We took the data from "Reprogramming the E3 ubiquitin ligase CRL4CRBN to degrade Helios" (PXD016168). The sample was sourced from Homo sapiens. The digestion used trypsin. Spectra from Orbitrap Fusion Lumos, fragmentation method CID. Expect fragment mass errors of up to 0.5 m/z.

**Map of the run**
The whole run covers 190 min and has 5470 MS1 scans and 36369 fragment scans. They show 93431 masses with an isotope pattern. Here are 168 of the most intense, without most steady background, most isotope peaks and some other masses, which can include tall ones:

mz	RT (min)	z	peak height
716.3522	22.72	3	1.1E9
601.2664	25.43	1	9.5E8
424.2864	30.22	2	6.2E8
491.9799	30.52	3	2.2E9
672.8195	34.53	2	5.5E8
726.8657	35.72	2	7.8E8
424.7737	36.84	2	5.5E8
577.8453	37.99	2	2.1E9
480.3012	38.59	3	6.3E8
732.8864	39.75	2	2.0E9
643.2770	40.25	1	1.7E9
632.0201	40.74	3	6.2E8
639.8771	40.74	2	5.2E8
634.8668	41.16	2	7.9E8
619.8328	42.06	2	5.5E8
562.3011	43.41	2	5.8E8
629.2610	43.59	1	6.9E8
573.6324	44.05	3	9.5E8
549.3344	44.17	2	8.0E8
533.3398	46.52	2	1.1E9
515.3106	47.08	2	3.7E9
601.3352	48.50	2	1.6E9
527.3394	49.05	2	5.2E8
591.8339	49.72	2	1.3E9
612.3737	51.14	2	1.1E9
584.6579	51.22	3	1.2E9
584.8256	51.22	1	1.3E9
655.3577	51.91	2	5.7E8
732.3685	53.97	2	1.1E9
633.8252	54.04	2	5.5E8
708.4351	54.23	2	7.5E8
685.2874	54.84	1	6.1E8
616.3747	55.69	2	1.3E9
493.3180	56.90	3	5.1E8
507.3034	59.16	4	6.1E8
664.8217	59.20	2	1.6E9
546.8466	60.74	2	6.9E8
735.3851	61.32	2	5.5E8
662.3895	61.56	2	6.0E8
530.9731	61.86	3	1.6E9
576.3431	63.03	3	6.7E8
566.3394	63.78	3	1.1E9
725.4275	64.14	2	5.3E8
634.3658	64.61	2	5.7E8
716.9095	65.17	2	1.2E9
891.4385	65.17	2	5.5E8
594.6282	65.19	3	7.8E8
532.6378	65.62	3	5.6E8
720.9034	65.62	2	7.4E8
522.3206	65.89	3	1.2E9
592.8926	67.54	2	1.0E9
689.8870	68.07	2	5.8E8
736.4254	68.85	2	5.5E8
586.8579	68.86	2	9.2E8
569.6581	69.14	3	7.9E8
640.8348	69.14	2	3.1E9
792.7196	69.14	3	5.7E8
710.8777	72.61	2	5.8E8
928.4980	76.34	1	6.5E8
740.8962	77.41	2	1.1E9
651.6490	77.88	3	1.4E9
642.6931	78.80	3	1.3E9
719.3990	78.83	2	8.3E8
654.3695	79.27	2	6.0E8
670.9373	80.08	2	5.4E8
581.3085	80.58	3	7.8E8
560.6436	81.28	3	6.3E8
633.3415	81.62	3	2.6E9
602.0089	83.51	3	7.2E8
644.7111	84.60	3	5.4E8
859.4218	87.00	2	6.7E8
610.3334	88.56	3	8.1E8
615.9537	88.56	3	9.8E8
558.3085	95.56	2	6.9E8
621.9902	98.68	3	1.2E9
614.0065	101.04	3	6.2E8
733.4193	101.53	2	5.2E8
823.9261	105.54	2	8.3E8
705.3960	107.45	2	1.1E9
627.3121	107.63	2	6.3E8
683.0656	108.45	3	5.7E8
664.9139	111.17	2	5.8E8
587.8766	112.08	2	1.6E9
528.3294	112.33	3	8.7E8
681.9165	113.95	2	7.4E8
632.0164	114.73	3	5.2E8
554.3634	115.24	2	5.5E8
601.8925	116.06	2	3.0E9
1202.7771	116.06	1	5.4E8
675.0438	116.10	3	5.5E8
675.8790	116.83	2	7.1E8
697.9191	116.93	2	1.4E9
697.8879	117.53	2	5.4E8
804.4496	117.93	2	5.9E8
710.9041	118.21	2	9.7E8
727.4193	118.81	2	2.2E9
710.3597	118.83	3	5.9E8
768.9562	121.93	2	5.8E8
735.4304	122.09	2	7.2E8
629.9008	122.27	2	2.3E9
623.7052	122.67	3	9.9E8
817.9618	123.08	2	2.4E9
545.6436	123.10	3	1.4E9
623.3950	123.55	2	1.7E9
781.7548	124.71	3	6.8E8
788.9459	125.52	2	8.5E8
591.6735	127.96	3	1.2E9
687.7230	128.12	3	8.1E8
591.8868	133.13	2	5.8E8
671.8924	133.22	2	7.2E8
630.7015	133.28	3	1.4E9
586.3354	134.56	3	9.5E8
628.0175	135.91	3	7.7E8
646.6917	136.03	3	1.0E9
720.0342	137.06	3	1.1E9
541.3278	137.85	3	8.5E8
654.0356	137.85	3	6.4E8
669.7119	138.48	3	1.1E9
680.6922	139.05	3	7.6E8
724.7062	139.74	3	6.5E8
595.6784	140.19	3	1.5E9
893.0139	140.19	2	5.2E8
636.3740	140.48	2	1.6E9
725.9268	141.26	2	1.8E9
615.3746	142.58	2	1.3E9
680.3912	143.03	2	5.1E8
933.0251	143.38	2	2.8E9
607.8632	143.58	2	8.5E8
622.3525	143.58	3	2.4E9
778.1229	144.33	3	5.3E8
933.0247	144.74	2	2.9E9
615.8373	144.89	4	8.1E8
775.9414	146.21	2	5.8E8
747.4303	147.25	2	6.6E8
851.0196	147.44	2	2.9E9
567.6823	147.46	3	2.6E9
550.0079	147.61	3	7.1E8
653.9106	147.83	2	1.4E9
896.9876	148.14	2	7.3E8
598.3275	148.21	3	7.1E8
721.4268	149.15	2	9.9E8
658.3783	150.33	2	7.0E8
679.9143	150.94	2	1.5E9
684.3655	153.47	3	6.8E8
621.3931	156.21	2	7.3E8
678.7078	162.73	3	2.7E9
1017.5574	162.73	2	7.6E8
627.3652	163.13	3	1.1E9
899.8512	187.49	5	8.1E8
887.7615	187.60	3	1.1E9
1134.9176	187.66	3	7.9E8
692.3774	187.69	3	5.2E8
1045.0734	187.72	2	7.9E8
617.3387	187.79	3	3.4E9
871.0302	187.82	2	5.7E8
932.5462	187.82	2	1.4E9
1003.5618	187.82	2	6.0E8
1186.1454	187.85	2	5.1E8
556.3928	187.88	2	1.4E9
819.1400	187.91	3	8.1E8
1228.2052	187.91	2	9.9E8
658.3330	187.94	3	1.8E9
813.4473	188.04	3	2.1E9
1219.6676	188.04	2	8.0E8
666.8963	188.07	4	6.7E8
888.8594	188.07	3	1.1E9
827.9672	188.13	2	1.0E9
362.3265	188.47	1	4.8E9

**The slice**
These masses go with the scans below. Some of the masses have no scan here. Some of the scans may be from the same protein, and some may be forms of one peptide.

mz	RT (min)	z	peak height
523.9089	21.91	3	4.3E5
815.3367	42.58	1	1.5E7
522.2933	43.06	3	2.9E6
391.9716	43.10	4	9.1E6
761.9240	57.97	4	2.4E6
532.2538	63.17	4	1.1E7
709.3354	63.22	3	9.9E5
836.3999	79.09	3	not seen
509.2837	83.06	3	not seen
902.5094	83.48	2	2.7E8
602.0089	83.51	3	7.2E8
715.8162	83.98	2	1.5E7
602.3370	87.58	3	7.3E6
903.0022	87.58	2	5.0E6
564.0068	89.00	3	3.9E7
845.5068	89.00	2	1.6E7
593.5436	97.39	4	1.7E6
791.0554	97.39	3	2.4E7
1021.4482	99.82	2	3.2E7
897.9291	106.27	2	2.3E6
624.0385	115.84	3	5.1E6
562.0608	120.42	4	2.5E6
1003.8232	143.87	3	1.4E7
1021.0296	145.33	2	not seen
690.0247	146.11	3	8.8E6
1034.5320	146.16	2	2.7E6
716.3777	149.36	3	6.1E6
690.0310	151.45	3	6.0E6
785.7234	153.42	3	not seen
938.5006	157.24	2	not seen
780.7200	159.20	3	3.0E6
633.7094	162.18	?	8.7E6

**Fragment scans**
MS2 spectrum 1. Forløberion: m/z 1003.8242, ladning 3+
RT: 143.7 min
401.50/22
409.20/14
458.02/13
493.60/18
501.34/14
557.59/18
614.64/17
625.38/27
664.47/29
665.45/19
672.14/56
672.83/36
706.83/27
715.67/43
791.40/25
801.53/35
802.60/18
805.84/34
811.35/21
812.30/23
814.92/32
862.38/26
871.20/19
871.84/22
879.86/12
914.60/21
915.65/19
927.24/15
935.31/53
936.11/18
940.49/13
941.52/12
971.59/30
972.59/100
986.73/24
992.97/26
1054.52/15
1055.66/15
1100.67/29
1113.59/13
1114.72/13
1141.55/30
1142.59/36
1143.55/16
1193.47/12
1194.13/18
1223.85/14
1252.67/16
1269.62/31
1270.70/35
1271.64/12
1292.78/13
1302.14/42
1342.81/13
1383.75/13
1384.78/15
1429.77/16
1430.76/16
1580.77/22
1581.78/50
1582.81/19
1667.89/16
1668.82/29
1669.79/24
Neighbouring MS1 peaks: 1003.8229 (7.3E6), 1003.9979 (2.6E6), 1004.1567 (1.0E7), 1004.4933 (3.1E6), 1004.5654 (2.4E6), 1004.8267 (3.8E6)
Leading candidate: [TMT6plex]-SALYHIAQNDSPTLQSNEWTDSFR
Confidence in the match: 99%
Peak assignments: 401.50: b5^2+; 409.20: y3; 458.02: b6^2+; 493.60: b7^2+; 501.34: b3; 557.59: b8^2+; 614.64: b9^2+; 625.38: y5; 664.47: b4; 672.14: b10^2+; 715.67: b11^2+; 801.53: b5; 802.60: b5 M+1; 811.35: y6; 871.20: b14^2+; 914.60: b6; 935.31: b15^2+; 940.49: y7; 1054.52: y8; 1113.59: b8; 1141.55: y9; 1193.47: b19^2+; 1269.62: y10; 1342.81: b10; 1429.77: b11; 1430.76: b11 M+1; 1580.77: y13; 1667.89: y14

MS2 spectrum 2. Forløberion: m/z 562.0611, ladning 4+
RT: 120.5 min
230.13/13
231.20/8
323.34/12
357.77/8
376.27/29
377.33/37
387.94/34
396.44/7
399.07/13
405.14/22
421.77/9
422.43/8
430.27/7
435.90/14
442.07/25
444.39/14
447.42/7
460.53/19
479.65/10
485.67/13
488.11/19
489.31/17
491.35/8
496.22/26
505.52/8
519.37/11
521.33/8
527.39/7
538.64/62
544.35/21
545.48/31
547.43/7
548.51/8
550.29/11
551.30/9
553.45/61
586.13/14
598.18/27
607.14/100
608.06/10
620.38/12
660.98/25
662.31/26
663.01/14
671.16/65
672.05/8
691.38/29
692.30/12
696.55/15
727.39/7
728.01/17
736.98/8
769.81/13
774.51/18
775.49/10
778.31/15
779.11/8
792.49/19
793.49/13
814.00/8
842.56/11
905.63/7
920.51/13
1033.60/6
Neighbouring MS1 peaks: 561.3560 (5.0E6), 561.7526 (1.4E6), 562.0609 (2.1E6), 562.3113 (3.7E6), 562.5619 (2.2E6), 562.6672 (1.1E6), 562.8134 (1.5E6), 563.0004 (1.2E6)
Leading candidate: [TMT6plex]-C[Carbamidomethyl]VMATLQHTAEEIK[TMT6plex]R
Confidence in the match: 99%
Peak assignments: 323.34: y3^2+; 387.94: y4^2+; 405.14: y8^3+; 488.11: y6^2+; 538.64: y7^2+; 586.13: b8^2+; 607.14: y8^2+; 620.38: b3; 671.16: y9^2+; 691.38: b4; 692.30: b4 M+1; 774.51: y4; 775.49: y4 M+1; 778.31: y11^2+; 792.49: b5; 905.63: b6; 1033.60: b7

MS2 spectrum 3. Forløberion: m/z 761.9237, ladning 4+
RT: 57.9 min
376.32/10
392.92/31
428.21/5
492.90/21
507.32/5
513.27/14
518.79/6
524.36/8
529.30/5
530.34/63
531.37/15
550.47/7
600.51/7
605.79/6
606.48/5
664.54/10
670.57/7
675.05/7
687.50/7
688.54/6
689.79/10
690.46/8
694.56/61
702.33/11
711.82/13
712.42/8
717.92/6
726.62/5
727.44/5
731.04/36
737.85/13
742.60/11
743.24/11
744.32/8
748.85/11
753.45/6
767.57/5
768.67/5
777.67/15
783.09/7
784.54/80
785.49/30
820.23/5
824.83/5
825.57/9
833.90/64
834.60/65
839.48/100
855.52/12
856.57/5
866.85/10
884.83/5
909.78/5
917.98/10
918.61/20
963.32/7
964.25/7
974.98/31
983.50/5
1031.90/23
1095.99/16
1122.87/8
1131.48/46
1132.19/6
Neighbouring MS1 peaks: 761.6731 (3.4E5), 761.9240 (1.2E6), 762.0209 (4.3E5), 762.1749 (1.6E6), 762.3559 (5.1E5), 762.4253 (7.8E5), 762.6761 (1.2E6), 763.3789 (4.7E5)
Leading candidate: [TMT6plex]-GQDPK[TMT6plex]PEQNTLPALNQAPSSHK[TMT6plex]
Confidence in the match: 99%
Peak assignments: 376.32: y1; 392.92: y5^2+; 513.27: y2 or b3-17; 530.34: b3; 531.37: b3 M+1; 600.51: y3; 687.50: y4; 689.79: y11^2+; 777.67: b10^2+; 784.54: y5; 785.49: y5 M+1; 833.90: b11^2+; 839.48: y19^3+; 855.52: y6; 856.57: y6 M+1; 917.98: y15^2+ or b13^2+; 974.98: b14^2+; 983.50: y7; 1031.90: b15^2+; 1095.99: b16^2+; 1131.48: b17^2+

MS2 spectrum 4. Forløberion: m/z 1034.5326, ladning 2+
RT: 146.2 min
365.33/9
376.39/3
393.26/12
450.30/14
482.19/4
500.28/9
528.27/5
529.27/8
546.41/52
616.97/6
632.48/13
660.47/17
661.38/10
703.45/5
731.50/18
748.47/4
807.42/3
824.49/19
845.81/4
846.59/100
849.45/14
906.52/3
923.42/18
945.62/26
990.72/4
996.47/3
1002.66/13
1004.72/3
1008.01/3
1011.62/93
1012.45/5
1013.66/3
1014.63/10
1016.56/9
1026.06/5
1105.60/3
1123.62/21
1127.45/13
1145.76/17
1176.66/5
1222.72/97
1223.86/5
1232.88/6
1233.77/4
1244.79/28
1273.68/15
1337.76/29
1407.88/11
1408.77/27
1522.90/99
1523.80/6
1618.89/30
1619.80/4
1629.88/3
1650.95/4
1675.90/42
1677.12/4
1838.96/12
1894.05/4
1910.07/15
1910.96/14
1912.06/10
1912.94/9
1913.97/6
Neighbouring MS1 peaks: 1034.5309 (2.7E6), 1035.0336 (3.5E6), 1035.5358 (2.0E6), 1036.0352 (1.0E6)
Leading candidate: [TMT6plex]-YGPIADVSIVYDQQS[Formyl]R
Confidence in the match: 85%
Peak assignments: 365.33: a1; 393.26: b1; 450.30: b2; 528.27: y4-18; 546.41: y4; 632.48: a4; 660.47: b4; 661.38: y5; 703.45: a5; 731.50: b5; 807.42: y6-17; 824.49: y6; 846.59: b6; 906.52: y7-17; 923.42: y7; 945.62: b7; 1004.72: a8; 1014.63: b8-18; 1105.60: y9-18; 1123.62: y9; 1145.76: b9; 1222.72: y10; 1223.86: y10 M+1; 1244.79: b10; 1337.76: y11; 1407.88: b11; 1408.77: y12; 1522.90: b12; 1523.80: b12 M+1; 1618.89: y14; 1619.80: y14 M+1; 1650.95: b13; 1675.90: y15; 1894.05: b15

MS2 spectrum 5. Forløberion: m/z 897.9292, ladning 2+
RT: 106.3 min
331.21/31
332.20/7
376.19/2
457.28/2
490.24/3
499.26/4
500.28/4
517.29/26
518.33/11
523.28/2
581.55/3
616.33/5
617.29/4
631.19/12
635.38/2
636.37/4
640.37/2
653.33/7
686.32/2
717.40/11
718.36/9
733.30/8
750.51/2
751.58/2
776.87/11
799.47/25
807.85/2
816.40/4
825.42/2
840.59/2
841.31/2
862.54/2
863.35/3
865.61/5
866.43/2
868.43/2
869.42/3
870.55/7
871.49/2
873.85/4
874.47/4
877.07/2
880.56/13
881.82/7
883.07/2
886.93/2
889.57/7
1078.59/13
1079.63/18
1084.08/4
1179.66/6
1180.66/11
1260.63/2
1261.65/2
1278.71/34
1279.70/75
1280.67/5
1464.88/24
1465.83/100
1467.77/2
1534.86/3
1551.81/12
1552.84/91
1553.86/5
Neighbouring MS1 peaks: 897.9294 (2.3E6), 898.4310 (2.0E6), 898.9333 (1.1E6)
Leading candidate: [TMT6plex]-NQYDNDVTVWSPQ
Confidence in the match: 99%
Peak assignments: 331.21: y3; 499.26: y4-18; 517.29: y4; 518.33: y4 M+1; 616.33: y5; 635.38: b3; 717.40: y6; 733.30: b4-17; 750.51: b4; 799.47: y7-17; 816.40: y7; 1078.59: b7; 1179.66: b8; 1260.63: b9-18; 1261.65: b9-17; 1278.71: b9; 1464.88: b10; 1534.86: b11-17; 1551.81: b11

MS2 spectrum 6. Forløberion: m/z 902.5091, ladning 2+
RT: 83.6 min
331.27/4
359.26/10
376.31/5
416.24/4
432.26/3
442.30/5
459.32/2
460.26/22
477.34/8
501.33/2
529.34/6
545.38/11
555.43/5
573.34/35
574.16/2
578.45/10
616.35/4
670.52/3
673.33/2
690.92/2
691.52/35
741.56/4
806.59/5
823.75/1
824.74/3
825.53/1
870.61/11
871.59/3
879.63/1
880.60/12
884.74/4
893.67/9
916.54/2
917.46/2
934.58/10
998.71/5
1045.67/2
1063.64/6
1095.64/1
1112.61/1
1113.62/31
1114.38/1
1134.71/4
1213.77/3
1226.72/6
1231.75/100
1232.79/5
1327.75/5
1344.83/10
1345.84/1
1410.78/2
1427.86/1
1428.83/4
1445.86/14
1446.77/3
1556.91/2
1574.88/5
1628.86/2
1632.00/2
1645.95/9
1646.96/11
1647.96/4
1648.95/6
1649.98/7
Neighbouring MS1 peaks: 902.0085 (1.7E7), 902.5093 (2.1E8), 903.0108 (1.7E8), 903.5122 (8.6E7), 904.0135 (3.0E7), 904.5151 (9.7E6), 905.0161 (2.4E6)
Leading candidate: [TMT6plex]-ETLPAEQDLTTK[TMT6plex]
Confidence in the match: 99%
Peak assignments: 331.27: a1; 359.26: b1; 376.31: y1; 432.26: a2; 442.30: b2-18; 460.26: b2; 477.34: y2; 545.38: a3; 555.43: b3-18; 573.34: b3; 574.16: b3 M+1; 578.45: y3; 616.35: y9^2+; 670.52: b4; 691.52: y4; 741.56: b5; 806.59: y5; 870.61: b6; 871.59: b6 M+1; 893.67: parent-18^2+; 916.54: y6-18; 934.58: y6; 998.71: b7; 1045.67: y7-18; 1063.64: y7; 1095.64: b8-18; 1113.62: b8; 1134.71: y8; 1213.77: y9-18; 1226.72: b9; 1231.75: y9; 1232.79: y9 M+1; 1344.83: y10; 1345.84: y10 M+1; 1410.78: b11-18; 1427.86: y11-18; 1445.86: y11; 1446.77: y11 M+1

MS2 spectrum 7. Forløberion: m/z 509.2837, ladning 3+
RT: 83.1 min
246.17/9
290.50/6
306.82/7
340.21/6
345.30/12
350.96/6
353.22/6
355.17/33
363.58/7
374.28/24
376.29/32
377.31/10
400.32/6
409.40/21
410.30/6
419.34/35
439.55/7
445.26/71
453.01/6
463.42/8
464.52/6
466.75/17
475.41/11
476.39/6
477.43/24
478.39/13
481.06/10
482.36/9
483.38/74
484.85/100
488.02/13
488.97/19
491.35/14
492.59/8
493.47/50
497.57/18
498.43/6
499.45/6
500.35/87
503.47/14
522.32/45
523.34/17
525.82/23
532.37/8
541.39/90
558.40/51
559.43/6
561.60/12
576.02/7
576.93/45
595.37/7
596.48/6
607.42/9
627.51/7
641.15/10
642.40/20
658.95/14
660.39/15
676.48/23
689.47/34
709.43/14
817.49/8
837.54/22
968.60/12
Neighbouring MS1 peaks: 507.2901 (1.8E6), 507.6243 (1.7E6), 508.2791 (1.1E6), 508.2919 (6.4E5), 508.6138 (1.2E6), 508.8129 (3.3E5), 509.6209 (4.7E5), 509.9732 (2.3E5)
Leading candidate: [TMT6plex]-GPVPEQMLAQAR
Confidence in the match: 99%
Peak assignments: 246.17: y2; 345.30: y6^2+; 374.28: y3; 400.32: y7-18^2+; 409.40: y7^2+; 419.34: b6^2+; 445.26: y4; 483.38: b3; 484.85: b7^2+; 503.47: parent-18^3+; 522.32: y9^2+; 532.37: b8-18^2+; 541.39: b8^2+; 558.40: y5; 559.43: y5 M+1; 576.93: b9^2+; 641.15: b10^2+; 676.48: b11^2+; 689.47: y6; 709.43: b5; 817.49: y7; 837.54: b6; 968.60: b7

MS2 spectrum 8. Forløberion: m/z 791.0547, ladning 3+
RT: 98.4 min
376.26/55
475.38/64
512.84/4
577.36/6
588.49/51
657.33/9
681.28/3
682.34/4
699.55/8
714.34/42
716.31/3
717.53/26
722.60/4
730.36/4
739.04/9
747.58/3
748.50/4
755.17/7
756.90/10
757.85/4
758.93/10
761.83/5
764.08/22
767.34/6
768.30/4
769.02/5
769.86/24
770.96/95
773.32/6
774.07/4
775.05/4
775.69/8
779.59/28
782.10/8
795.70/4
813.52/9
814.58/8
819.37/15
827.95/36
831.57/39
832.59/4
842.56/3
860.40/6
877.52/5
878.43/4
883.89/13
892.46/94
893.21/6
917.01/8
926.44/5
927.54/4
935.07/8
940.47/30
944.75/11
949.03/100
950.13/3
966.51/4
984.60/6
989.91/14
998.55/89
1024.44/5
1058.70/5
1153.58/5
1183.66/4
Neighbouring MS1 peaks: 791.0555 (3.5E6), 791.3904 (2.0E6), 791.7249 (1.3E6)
Leading candidate: [TMT6plex]-HM[Oxidation]SEFM[Oxidation]EC[Carbamidomethyl]NLNELVK[TMT6plex]
Confidence in the match: 99%
Peak assignments: 376.26: y1; 475.38: y2; 512.84: b6^2+; 577.36: b7^2+; 588.49: y3; 657.33: b8^2+; 699.55: y4-18; 714.34: b9^2+; 717.53: y4; 730.36: b4; 739.04: y10-18^2+; 770.96: b10^2+; 813.52: y5-18; 827.95: b11^2+; 831.57: y5; 832.59: y5 M+1; 892.46: b12^2+; 944.75: y6; 949.03: b13^2+; 998.55: b14^2+; 1024.44: b6; 1058.70: y7; 1153.58: b7

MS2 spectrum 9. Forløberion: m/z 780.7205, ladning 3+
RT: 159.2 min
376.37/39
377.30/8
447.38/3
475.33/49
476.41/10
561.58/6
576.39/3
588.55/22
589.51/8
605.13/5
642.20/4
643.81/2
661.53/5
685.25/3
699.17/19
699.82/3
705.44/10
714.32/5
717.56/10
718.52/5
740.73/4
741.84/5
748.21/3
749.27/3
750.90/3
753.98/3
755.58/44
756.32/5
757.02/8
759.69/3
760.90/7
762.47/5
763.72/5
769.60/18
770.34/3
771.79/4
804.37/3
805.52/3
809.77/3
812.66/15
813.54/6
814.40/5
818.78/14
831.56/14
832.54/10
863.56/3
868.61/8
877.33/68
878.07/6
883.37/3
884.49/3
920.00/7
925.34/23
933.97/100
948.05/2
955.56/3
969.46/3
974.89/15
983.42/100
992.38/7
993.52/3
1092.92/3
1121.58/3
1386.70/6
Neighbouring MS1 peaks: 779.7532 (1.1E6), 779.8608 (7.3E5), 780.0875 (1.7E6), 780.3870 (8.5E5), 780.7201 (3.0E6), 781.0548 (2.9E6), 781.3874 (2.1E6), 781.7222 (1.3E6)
Against scan 8, the neutral mass is about 31.00 Da lighter. The peaks in common include that scan's y1, y2, y3, y4 and y5. Shifted by that mass, divided by the ion's charge: scan 8's b9^2+ to 699.17, b10^2+ to 755.58, b11^2+ to 812.66, b12^2+ to 877.33, b14^2+ to 983.42.
Leading candidate: [TMT6plex]-HMSEFMEC[Carbamidomethyl]N[Deamidated]LNELVK[TMT6plex]
Confidence in the match: 90%
Peak assignments: 376.37: y1; 377.30: y1 M+1; 475.33: y2; 476.41: y2 M+1; 588.55: y3; 589.51: y3 M+1; 699.17: b9^2+; 714.32: b4; 717.56: y4; 718.52: y4 M+1; 740.73: y10^2+; 755.58: b10^2+; 812.66: b11^2+; 831.56: y5; 877.33: b12^2+; 983.42: b14^2+; 992.38: b6; 993.52: b6 M+1; 1121.58: b7

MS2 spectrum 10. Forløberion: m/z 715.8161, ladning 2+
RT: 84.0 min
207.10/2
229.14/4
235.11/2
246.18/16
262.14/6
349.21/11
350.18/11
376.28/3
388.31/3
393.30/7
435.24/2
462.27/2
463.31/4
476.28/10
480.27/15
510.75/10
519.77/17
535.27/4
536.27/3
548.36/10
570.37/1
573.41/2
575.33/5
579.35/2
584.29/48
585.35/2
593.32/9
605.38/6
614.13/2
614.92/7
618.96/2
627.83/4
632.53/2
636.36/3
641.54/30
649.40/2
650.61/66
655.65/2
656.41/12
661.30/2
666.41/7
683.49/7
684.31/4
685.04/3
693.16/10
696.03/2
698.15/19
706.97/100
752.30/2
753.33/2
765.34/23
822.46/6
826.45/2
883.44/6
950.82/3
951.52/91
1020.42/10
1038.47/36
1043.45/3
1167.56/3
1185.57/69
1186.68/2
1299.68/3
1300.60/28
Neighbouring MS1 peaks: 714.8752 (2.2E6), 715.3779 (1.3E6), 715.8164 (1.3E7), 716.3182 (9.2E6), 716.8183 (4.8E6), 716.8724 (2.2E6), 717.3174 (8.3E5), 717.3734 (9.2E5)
Leading candidate: [TMT6plex]-GTC[Carbamidomethyl]GC[Carbamidomethyl]GESFNI
Confidence in the match: 99%
Peak assignments: 229.14: y2-17; 246.18: y2; 376.28: y3-17; 388.31: b2; 393.30: y3; 462.27: y4-18; 463.31: y4-17; 480.27: y4; 548.36: b3; 605.38: b4; 649.40: y6-17; 666.41: y6; 706.97: parent-18^2+; 765.34: b5; 822.46: b6; 826.45: y7; 883.44: y8; 951.52: b7; 1020.42: b8-18; 1038.47: b8; 1043.45: y9; 1167.56: b9-18; 1185.57: b9; 1186.68: b9 M+1; 1299.68: b10

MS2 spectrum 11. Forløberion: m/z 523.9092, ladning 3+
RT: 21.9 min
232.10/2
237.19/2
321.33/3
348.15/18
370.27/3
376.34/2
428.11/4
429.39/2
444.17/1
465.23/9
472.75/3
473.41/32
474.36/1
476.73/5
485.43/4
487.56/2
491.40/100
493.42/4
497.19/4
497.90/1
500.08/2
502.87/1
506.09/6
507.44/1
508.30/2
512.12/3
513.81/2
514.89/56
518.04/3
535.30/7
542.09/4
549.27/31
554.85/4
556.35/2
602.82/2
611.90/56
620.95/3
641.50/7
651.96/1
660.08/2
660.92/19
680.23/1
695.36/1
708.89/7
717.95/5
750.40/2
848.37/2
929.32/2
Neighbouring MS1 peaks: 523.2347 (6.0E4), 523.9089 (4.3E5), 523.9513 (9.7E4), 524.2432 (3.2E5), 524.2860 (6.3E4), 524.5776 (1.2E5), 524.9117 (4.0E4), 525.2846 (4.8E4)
Leading candidate: unassigned

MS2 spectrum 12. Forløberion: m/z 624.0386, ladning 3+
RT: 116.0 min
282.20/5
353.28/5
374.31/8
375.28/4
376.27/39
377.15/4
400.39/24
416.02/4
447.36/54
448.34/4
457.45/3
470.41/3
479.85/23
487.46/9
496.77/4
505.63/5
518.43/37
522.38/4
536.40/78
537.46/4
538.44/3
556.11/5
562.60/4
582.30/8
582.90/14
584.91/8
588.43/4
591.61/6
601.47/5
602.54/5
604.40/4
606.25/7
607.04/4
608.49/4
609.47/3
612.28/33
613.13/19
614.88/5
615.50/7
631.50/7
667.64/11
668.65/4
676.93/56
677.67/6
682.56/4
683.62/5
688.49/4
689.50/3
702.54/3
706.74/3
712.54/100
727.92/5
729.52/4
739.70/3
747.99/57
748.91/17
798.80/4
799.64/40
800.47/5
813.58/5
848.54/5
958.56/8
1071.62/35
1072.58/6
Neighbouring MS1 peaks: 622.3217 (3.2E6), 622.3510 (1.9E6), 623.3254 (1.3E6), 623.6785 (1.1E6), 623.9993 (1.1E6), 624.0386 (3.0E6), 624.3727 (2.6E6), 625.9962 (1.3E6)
Leading candidate: [TMT6plex]-QMVGGQQLPALAAK[TMT6plex]
Confidence in the match: 99%
Peak assignments: 376.27: y1; 377.15: y1 M+1; 400.39: y6^2+; 447.36: y2; 448.34: y2 M+1; 479.85: b7^2+; 518.43: y3; 536.40: b8^2+; 588.43: b3; 631.50: y4; 676.93: b11^2+; 712.54: b12^2+; 747.99: b13^2+; 799.64: y6; 800.47: y6 M+1; 958.56: b7; 1071.62: b8; 1072.58: b8 M+1

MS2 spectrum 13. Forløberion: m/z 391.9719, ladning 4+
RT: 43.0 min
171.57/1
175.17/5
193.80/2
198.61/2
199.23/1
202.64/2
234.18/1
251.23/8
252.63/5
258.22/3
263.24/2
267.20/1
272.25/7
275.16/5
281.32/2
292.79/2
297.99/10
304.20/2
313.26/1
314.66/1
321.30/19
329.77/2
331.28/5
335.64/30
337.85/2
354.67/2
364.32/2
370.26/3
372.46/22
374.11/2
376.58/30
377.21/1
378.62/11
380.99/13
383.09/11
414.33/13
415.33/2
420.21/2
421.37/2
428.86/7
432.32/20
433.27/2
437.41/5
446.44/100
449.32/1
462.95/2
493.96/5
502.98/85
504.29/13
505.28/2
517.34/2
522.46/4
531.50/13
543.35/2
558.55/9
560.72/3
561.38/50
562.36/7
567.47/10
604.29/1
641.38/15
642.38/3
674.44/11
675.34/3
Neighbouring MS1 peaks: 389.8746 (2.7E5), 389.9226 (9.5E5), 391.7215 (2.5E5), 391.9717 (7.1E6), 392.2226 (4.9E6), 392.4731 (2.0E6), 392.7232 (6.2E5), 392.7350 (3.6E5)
Leading candidate: [TMT6plex]-TTEILHHLSER
Confidence in the match: 99%
Peak assignments: 175.17: y1; 297.99: y7^3+; 321.30: y5^2+; 331.28: b1; 335.64: y8^3+; 378.62: y9^3+; 380.99: y6-18^2+; 414.33: b2-18; 415.33: b2-18 M+1; 432.32: b2; 433.27: b2 M+1; 446.44: y7^2+; 462.95: b6^2+; 502.98: y8^2+; 504.29: y4; 505.28: y4 M+1; 531.50: b7^2+; 558.55: y9-18^2+; 561.38: b3; 562.36: b3 M+1; 567.47: y9^2+; 641.38: y5; 642.38: y5 M+1; 674.44: b4; 675.34: b4 M+1

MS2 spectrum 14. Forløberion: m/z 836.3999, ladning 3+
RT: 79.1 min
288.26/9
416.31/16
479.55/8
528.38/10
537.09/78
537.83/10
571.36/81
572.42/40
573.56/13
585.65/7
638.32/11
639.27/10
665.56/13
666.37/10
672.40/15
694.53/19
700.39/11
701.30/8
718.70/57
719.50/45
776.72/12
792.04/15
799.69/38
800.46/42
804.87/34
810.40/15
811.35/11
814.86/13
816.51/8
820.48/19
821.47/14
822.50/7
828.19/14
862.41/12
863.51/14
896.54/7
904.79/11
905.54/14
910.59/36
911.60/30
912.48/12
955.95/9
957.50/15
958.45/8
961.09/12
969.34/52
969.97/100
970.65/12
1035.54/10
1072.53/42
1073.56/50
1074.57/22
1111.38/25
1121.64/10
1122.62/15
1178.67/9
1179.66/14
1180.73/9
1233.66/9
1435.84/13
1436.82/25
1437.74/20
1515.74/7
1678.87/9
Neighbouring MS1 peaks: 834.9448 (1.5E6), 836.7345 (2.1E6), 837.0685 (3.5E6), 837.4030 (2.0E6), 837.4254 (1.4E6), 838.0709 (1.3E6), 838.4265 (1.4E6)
Leading candidate: [TMT6plex]-LSC[Carbamidomethyl]TEHDPC[Carbamidomethyl]GPNPLEPGEIR
Confidence in the match: 99%
Peak assignments: 288.26: y2; 479.55: b6^2+; 537.09: b7^2+; 571.36: y5; 572.42: y5 M+1; 585.65: b8^2+; 665.56: b9^2+; 700.39: y6; 718.70: y13^2+; 799.69: b12^2+; 820.48: b5; 904.79: b14^2+; 910.59: y8; 957.50: b6; 958.45: b6 M+1; 969.34: b15^2+; 1072.53: b7; 1121.64: y10; 1178.67: y11; 1435.84: y13

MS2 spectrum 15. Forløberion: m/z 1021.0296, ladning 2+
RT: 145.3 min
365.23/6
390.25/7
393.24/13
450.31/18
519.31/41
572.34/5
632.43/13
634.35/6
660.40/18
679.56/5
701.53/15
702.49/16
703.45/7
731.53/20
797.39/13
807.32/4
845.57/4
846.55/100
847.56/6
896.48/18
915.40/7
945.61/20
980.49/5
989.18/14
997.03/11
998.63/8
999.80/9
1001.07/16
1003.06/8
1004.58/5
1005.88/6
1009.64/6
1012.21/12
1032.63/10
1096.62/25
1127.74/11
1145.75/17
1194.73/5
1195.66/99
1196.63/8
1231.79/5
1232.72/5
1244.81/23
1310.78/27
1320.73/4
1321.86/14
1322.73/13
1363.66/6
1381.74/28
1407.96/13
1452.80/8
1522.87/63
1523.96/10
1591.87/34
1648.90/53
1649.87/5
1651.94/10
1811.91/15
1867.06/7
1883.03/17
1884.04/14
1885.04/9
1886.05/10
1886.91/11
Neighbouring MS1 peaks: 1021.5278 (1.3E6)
Against scan 4, this peptide measures about 27.01 Da lighter. Shared peaks include scan 4's b4, b5, b6, b7, b9, b10, b11 and b12. Shifted by that mass: that scan's b15 to 1867.06, y4 to 519.31, y5 to 634.35, y6 to 797.39, y7 to 896.48.
Leading candidate: [TMT6plex]-YGPIADVSIVYDQ[Deamidated]QSR
Confidence in the match: 95%
Peak assignments: 365.23: a1; 390.25: y3; 393.24: b1; 450.31: b2; 519.31: y4; 632.43: a4; 634.35: y5; 660.40: b4; 731.53: b5; 797.39: y6; 846.55: b6; 847.56: b6 M+1; 896.48: y7; 945.61: b7; 1004.58: a8; 1009.64: y8; 1012.21: parent-18^2+; 1032.63: b8; 1096.62: y9; 1127.74: b9-18; 1145.75: b9; 1195.66: y10; 1196.63: y10 M+1; 1244.81: b10; 1310.78: y11; 1363.66: y12-18; 1381.74: y12; 1407.96: b11; 1522.87: b12; 1523.96: b12 M+1; 1591.87: y14; 1648.90: y15; 1649.87: y15 M+1; 1651.94: b13; 1867.06: b15

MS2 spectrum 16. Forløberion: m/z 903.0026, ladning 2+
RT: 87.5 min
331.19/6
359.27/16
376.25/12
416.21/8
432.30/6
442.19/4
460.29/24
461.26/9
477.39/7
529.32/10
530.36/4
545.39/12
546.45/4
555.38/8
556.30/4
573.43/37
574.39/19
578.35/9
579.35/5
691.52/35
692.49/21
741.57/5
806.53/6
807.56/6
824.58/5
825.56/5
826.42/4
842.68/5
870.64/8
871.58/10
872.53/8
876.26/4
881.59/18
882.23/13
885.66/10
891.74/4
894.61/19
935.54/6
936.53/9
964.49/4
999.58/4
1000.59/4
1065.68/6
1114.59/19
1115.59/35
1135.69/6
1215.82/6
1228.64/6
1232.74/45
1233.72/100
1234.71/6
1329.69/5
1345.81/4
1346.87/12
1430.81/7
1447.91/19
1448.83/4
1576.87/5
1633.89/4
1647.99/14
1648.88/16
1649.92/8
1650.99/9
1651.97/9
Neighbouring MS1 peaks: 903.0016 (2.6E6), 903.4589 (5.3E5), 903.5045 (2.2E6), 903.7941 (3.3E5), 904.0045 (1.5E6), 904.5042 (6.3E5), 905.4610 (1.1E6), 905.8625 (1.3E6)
Against scan 6, the neutral mass is about 0.99 Da heavier. Shared peaks include scan 6's b3, b5, b6, y1, y2, y3, y4 and y5.
Leading candidate: [TMT6plex]-ETLPAEQ[Deamidated]DLTTK[TMT6plex]
Confidence in the match: 99%
Peak assignments: 331.19: a1; 359.27: b1; 376.25: y1; 432.30: a2; 442.19: b2-18; 460.29: b2; 461.26: b2 M+1; 477.39: y2; 545.39: a3; 555.38: b3-18; 556.30: b3-18 M+1; 573.43: b3; 578.35: y3; 579.35: y3 M+1; 691.52: y4; 741.57: b5; 806.53: y5; 870.64: b6; 935.54: y6; 999.58: b7; 1114.59: b8; 1135.69: y8; 1215.82: y9-17; 1232.74: y9; 1345.81: y10

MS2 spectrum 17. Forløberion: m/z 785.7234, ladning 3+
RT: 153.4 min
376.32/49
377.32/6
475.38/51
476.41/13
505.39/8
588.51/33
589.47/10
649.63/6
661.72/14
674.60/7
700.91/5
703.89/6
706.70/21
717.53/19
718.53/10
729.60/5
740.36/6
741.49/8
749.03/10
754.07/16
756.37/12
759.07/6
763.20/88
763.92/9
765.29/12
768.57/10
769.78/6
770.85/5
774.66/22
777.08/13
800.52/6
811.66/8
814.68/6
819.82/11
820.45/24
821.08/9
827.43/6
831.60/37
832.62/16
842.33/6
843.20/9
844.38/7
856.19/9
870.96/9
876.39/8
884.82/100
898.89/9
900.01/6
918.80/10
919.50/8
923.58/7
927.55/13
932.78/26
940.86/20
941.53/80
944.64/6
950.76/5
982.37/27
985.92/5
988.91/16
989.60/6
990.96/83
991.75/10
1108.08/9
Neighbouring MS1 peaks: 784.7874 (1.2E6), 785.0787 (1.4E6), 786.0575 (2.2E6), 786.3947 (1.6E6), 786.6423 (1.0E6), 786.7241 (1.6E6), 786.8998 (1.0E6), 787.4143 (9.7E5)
Compared with scan 8, the neutral mass is about 15.99 Da lighter. The peaks in common include that scan's y1, y2, y3, y4, y5 and y6. Shifted by that mass, divided by the ion's charge: scan 8's b10^2+ to 763.20, b11^2+ to 819.82, b12^2+ to 884.82, b13^2+ to 940.86.
Leading candidate: [TMT6plex]-HMSEFM[Oxidation]EC[Carbamidomethyl]NLNELVK[TMT6plex]
Confidence in the match: 80%
Not ruled out: [TMT6plex]-HM[Oxidation]SEFMEC[Carbamidomethyl]NLNELVK[TMT6plex], probability 15%
The fragments leave the site open.
Peak assignments, assuming the first: 376.32: y1; 377.32: y1 M+1; 475.38: y2; 476.41: y2 M+1; 588.51: y3; 589.47: y3 M+1; 674.60: y9^2+; 717.53: y4; 718.53: y4 M+1; 754.07: b10-18^2+; 763.20: b10^2+; 819.82: b11^2+; 831.60: y5; 832.62: y5 M+1; 884.82: b12^2+; 940.86: b13^2+; 944.64: y6

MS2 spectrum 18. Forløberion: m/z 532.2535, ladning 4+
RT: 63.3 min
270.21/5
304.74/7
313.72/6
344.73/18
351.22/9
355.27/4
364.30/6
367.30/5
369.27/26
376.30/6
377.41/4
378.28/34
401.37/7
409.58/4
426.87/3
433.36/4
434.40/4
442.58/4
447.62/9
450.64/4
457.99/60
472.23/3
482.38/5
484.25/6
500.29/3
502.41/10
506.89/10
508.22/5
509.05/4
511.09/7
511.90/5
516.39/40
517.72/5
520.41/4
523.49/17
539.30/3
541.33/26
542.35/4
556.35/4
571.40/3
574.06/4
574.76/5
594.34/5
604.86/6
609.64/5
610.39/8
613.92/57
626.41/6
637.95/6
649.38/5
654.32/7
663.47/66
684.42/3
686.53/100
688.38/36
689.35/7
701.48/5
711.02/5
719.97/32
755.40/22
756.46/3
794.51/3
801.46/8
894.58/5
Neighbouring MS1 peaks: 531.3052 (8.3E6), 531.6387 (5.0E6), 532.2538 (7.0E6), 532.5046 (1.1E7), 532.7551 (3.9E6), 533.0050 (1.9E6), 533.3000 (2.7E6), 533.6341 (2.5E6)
Leading candidate: [TMT6plex]-HDGSEPC[Carbamidomethyl]VDVLFGDGHR
Confidence in the match: 99%
Peak assignments: 344.73: y6^2+; 351.22: y3-18; 367.30: b1; 369.27: y3; 378.28: b5^2+; 457.99: y12^3+; 482.38: b2; 484.25: y4; 506.89: b7^2+; 539.30: b3; 541.33: y5; 542.35: y5 M+1; 556.35: b8^2+; 613.92: b9^2+; 626.41: b4; 637.95: y11^2+; 663.47: b10^2+; 686.53: y12^2+; 688.38: y6; 689.35: y6 M+1; 719.97: b11^2+; 755.40: b5; 756.46: b5 M+1; 794.51: y14^2+; 801.46: y7

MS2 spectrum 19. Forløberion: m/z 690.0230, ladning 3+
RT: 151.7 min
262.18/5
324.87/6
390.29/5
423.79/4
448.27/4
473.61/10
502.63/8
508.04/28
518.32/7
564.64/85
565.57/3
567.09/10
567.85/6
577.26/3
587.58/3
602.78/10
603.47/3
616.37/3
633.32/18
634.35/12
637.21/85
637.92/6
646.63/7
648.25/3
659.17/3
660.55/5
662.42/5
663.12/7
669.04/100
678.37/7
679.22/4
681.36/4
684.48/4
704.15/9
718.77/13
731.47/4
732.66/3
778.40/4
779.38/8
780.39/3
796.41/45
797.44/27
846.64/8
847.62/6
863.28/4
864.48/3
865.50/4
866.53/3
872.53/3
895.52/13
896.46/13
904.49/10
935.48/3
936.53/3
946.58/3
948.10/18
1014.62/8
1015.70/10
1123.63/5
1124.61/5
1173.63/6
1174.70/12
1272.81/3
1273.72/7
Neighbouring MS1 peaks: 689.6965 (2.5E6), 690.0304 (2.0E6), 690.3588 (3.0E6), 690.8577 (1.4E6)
The same neutral mass as scan 4, at another charge, but 6 min later. A modification may sit on another residue here, which would move the fragments between the two sites. Recurring here: that scan's b5, b6 and y9.
Leading candidate: [TMT6plex]-YGPIADVS[Formyl]IVYDQQSR
Confidence in the match: 80%
Peak assignments: 262.18: y2; 390.29: y3; 448.27: y7^2+; 473.61: b7^2+; 518.32: y4; 602.78: y10-18^2+; 616.37: y5-17; 633.32: y5; 637.21: b10^2+; 669.04: y11^2+; 718.77: b11^2+; 731.47: b5; 778.40: y6-18; 779.38: y6-17; 780.39: y6-17 M+1; 796.41: y6; 797.44: y6 M+1; 846.64: b6; 847.62: b6 M+1; 895.52: y7; 1123.63: y9; 1173.63: b9; 1272.81: b10

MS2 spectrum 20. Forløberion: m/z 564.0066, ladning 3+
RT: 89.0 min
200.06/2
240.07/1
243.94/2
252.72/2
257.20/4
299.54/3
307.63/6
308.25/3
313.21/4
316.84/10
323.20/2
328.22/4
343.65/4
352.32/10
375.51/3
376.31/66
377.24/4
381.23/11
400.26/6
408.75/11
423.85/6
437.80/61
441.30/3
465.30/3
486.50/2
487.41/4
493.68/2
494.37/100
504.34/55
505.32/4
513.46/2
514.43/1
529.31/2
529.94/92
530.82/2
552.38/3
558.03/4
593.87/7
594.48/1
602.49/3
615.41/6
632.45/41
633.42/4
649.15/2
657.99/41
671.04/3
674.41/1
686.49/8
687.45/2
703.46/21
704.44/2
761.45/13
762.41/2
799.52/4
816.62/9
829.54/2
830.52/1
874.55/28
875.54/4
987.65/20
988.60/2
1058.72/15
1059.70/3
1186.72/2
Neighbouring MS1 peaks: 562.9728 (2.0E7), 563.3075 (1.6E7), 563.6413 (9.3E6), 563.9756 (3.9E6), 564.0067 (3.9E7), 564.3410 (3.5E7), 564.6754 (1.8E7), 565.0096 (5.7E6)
Leading candidate: [TMT6plex]-FQQQILAQQK[TMT6plex]
Confidence in the match: 99%
Peak assignments: 252.72: y2^2+; 316.84: y3^2+; 352.32: y4^2+; 376.31: y1; 381.23: b4^2+; 408.75: y5^2+; 437.80: b5^2+; 465.30: y6^2+; 494.37: b6^2+; 504.34: y2; 529.31: y7^2+; 632.45: y3; 633.42: b3; 686.49: y4-17; 687.45: y4-17 M+1; 703.46: y4; 704.44: y4 M+1; 761.45: b4; 762.41: b4 M+1; 799.52: y5-17; 816.62: y5; 874.55: b5; 875.54: b5 M+1; 987.65: b6; 988.60: b6 M+1; 1058.72: b7; 1059.70: b7 M+1; 1186.72: b8

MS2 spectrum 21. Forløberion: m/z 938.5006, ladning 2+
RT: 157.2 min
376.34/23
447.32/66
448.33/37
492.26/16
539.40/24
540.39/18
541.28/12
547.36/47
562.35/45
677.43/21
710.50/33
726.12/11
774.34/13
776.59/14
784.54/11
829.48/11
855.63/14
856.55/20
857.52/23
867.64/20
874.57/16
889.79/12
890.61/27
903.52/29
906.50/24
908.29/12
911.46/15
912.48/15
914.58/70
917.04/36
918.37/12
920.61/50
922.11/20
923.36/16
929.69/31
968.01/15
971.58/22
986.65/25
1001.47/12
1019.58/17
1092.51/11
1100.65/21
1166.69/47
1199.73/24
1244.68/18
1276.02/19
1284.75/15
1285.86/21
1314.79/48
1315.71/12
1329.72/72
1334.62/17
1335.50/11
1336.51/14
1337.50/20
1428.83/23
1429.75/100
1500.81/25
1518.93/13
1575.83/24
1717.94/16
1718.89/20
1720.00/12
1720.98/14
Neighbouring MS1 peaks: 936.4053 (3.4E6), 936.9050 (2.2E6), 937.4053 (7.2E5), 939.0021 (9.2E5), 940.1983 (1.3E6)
Leading candidate: [TMT6plex]-AFVYFENVDDAK[TMT6plex]
Confidence in the match: 99%
Peak assignments: 376.34: y1; 447.32: y2; 547.36: b3; 562.35: y3; 677.43: y4; 710.50: b4; 776.59: y5; 829.48: a5; 857.52: b5; 890.61: y6; 929.69: parent-18^2+; 986.65: b6; 1019.58: y7; 1100.65: b7; 1166.69: y8; 1199.73: b8; 1314.79: b9; 1315.71: b9 M+1; 1329.72: y9; 1428.83: y10; 1429.75: b10; 1500.81: b11; 1575.83: y11

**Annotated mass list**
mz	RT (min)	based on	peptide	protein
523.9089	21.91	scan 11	unlabelled	-
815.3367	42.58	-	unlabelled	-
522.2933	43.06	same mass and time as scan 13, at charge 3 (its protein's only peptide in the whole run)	[TMT6plex]-TTEILHHLSER	HAUS1 (rests on one peptide)
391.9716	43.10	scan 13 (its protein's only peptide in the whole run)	[TMT6plex]-TTEILHHLSER	HAUS1 (rests on one peptide)
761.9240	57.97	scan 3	[TMT6plex]-GQDPK[TMT6plex]PEQNTLPALNQAPSSHK[TMT6plex]	NSD1
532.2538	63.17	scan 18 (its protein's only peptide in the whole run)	[TMT6plex]-HDGSEPC[Carbamidomethyl]VDVLFGDGHR	MRPL53 (rests on one peptide)
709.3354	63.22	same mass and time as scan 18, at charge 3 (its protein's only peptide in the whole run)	[TMT6plex]-HDGSEPC[Carbamidomethyl]VDVLFGDGHR	MRPL53 (rests on one peptide)
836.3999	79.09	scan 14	[TMT6plex]-LSC[Carbamidomethyl]TEHDPC[Carbamidomethyl]GPNPLEPGEIR	NSD1
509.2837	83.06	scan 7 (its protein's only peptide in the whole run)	[TMT6plex]-GPVPEQMLAQAR	TEDC1 (rests on one peptide)
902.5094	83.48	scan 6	[TMT6plex]-ETLPAEQDLTTK[TMT6plex]	PSMA1
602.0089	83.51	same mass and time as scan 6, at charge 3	[TMT6plex]-ETLPAEQDLTTK[TMT6plex]	PSMA1
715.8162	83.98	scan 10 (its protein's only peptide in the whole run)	[TMT6plex]-GTC[Carbamidomethyl]GC[Carbamidomethyl]GESFNI	ISCA1 (rests on one peptide)
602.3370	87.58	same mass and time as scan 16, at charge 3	[TMT6plex]-ETLPAEQ[Deamidated]DLTTK[TMT6plex]	PSMA1
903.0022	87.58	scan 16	[TMT6plex]-ETLPAEQ[Deamidated]DLTTK[TMT6plex]	PSMA1
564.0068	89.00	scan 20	[TMT6plex]-FQQQILAQQK[TMT6plex]	TAOK3
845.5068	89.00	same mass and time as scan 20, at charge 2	[TMT6plex]-FQQQILAQQK[TMT6plex]	TAOK3
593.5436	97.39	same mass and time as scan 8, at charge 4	[TMT6plex]-HM[Oxidation]SEFM[Oxidation]EC[Carbamidomethyl]NLNELVK[TMT6plex]	PSMA1
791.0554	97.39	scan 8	[TMT6plex]-HM[Oxidation]SEFM[Oxidation]EC[Carbamidomethyl]NLNELVK[TMT6plex]	PSMA1
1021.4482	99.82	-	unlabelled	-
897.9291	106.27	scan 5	[TMT6plex]-NQYDNDVTVWSPQ	PSMA1
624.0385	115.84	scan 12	[TMT6plex]-QMVGGQQLPALAAK[TMT6plex]	NSD1
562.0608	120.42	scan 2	[TMT6plex]-C[Carbamidomethyl]VMATLQHTAEEIK[TMT6plex]R	EXOC2
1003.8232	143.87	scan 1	[TMT6plex]-SALYHIAQNDSPTLQSNEWTDSFR	TAOK3
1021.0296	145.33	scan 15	[TMT6plex]-YGPIADVSIVYDQ[Deamidated]QSR	TRA2B
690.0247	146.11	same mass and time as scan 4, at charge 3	[TMT6plex]-YGPIADVSIVYDQQS[Formyl]R	TRA2B
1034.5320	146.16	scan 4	[TMT6plex]-YGPIADVSIVYDQQS[Formyl]R	TRA2B
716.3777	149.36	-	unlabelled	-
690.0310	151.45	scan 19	[TMT6plex]-YGPIADVS[Formyl]IVYDQQSR (uncertain)	TRA2B, if the peptide is right
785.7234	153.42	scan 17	[TMT6plex]-HMSEFM[Oxidation]EC[Carbamidomethyl]NLNELVK[TMT6plex] (site uncertain)	PSMA1
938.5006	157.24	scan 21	[TMT6plex]-AFVYFENVDDAK[TMT6plex]	TRA2B
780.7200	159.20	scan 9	[TMT6plex]-HMSEFMEC[Carbamidomethyl]N[Deamidated]LNELVK[TMT6plex]	PSMA1
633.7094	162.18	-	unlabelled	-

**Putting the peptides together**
- Scans 1 and 20: 2 peptides of Serine/threonine-protein kinase TAO3 (TAOK3, Q9H2K8). These scans cover residues 228-251 and 533-542 of its 898 residues.
- Scans 3, 12 and 14: 3 peptides of Histone-lysine N-methyltransferase, H3 lysine-36 specific (NSD1, Q96L73). These scans cover residues 2200-2219, 2582-2595 and 2668-2689 of its 2696 residues.
- Scans 4, 15 and 21: 2 peptides of Transformer-2 protein homolog beta (TRA2B, P62995). These scans cover residues 141-156 and 162-173 of its 288 residues. Scan 19 may belong here too.
- Scans 5, 6, 8, 9, 16 and 17: 3 peptides of Proteasome subunit alpha type-1 (PSMA1, P25786). These scans cover residues 4-16, 175-189 and 197-208 of its 263 residues.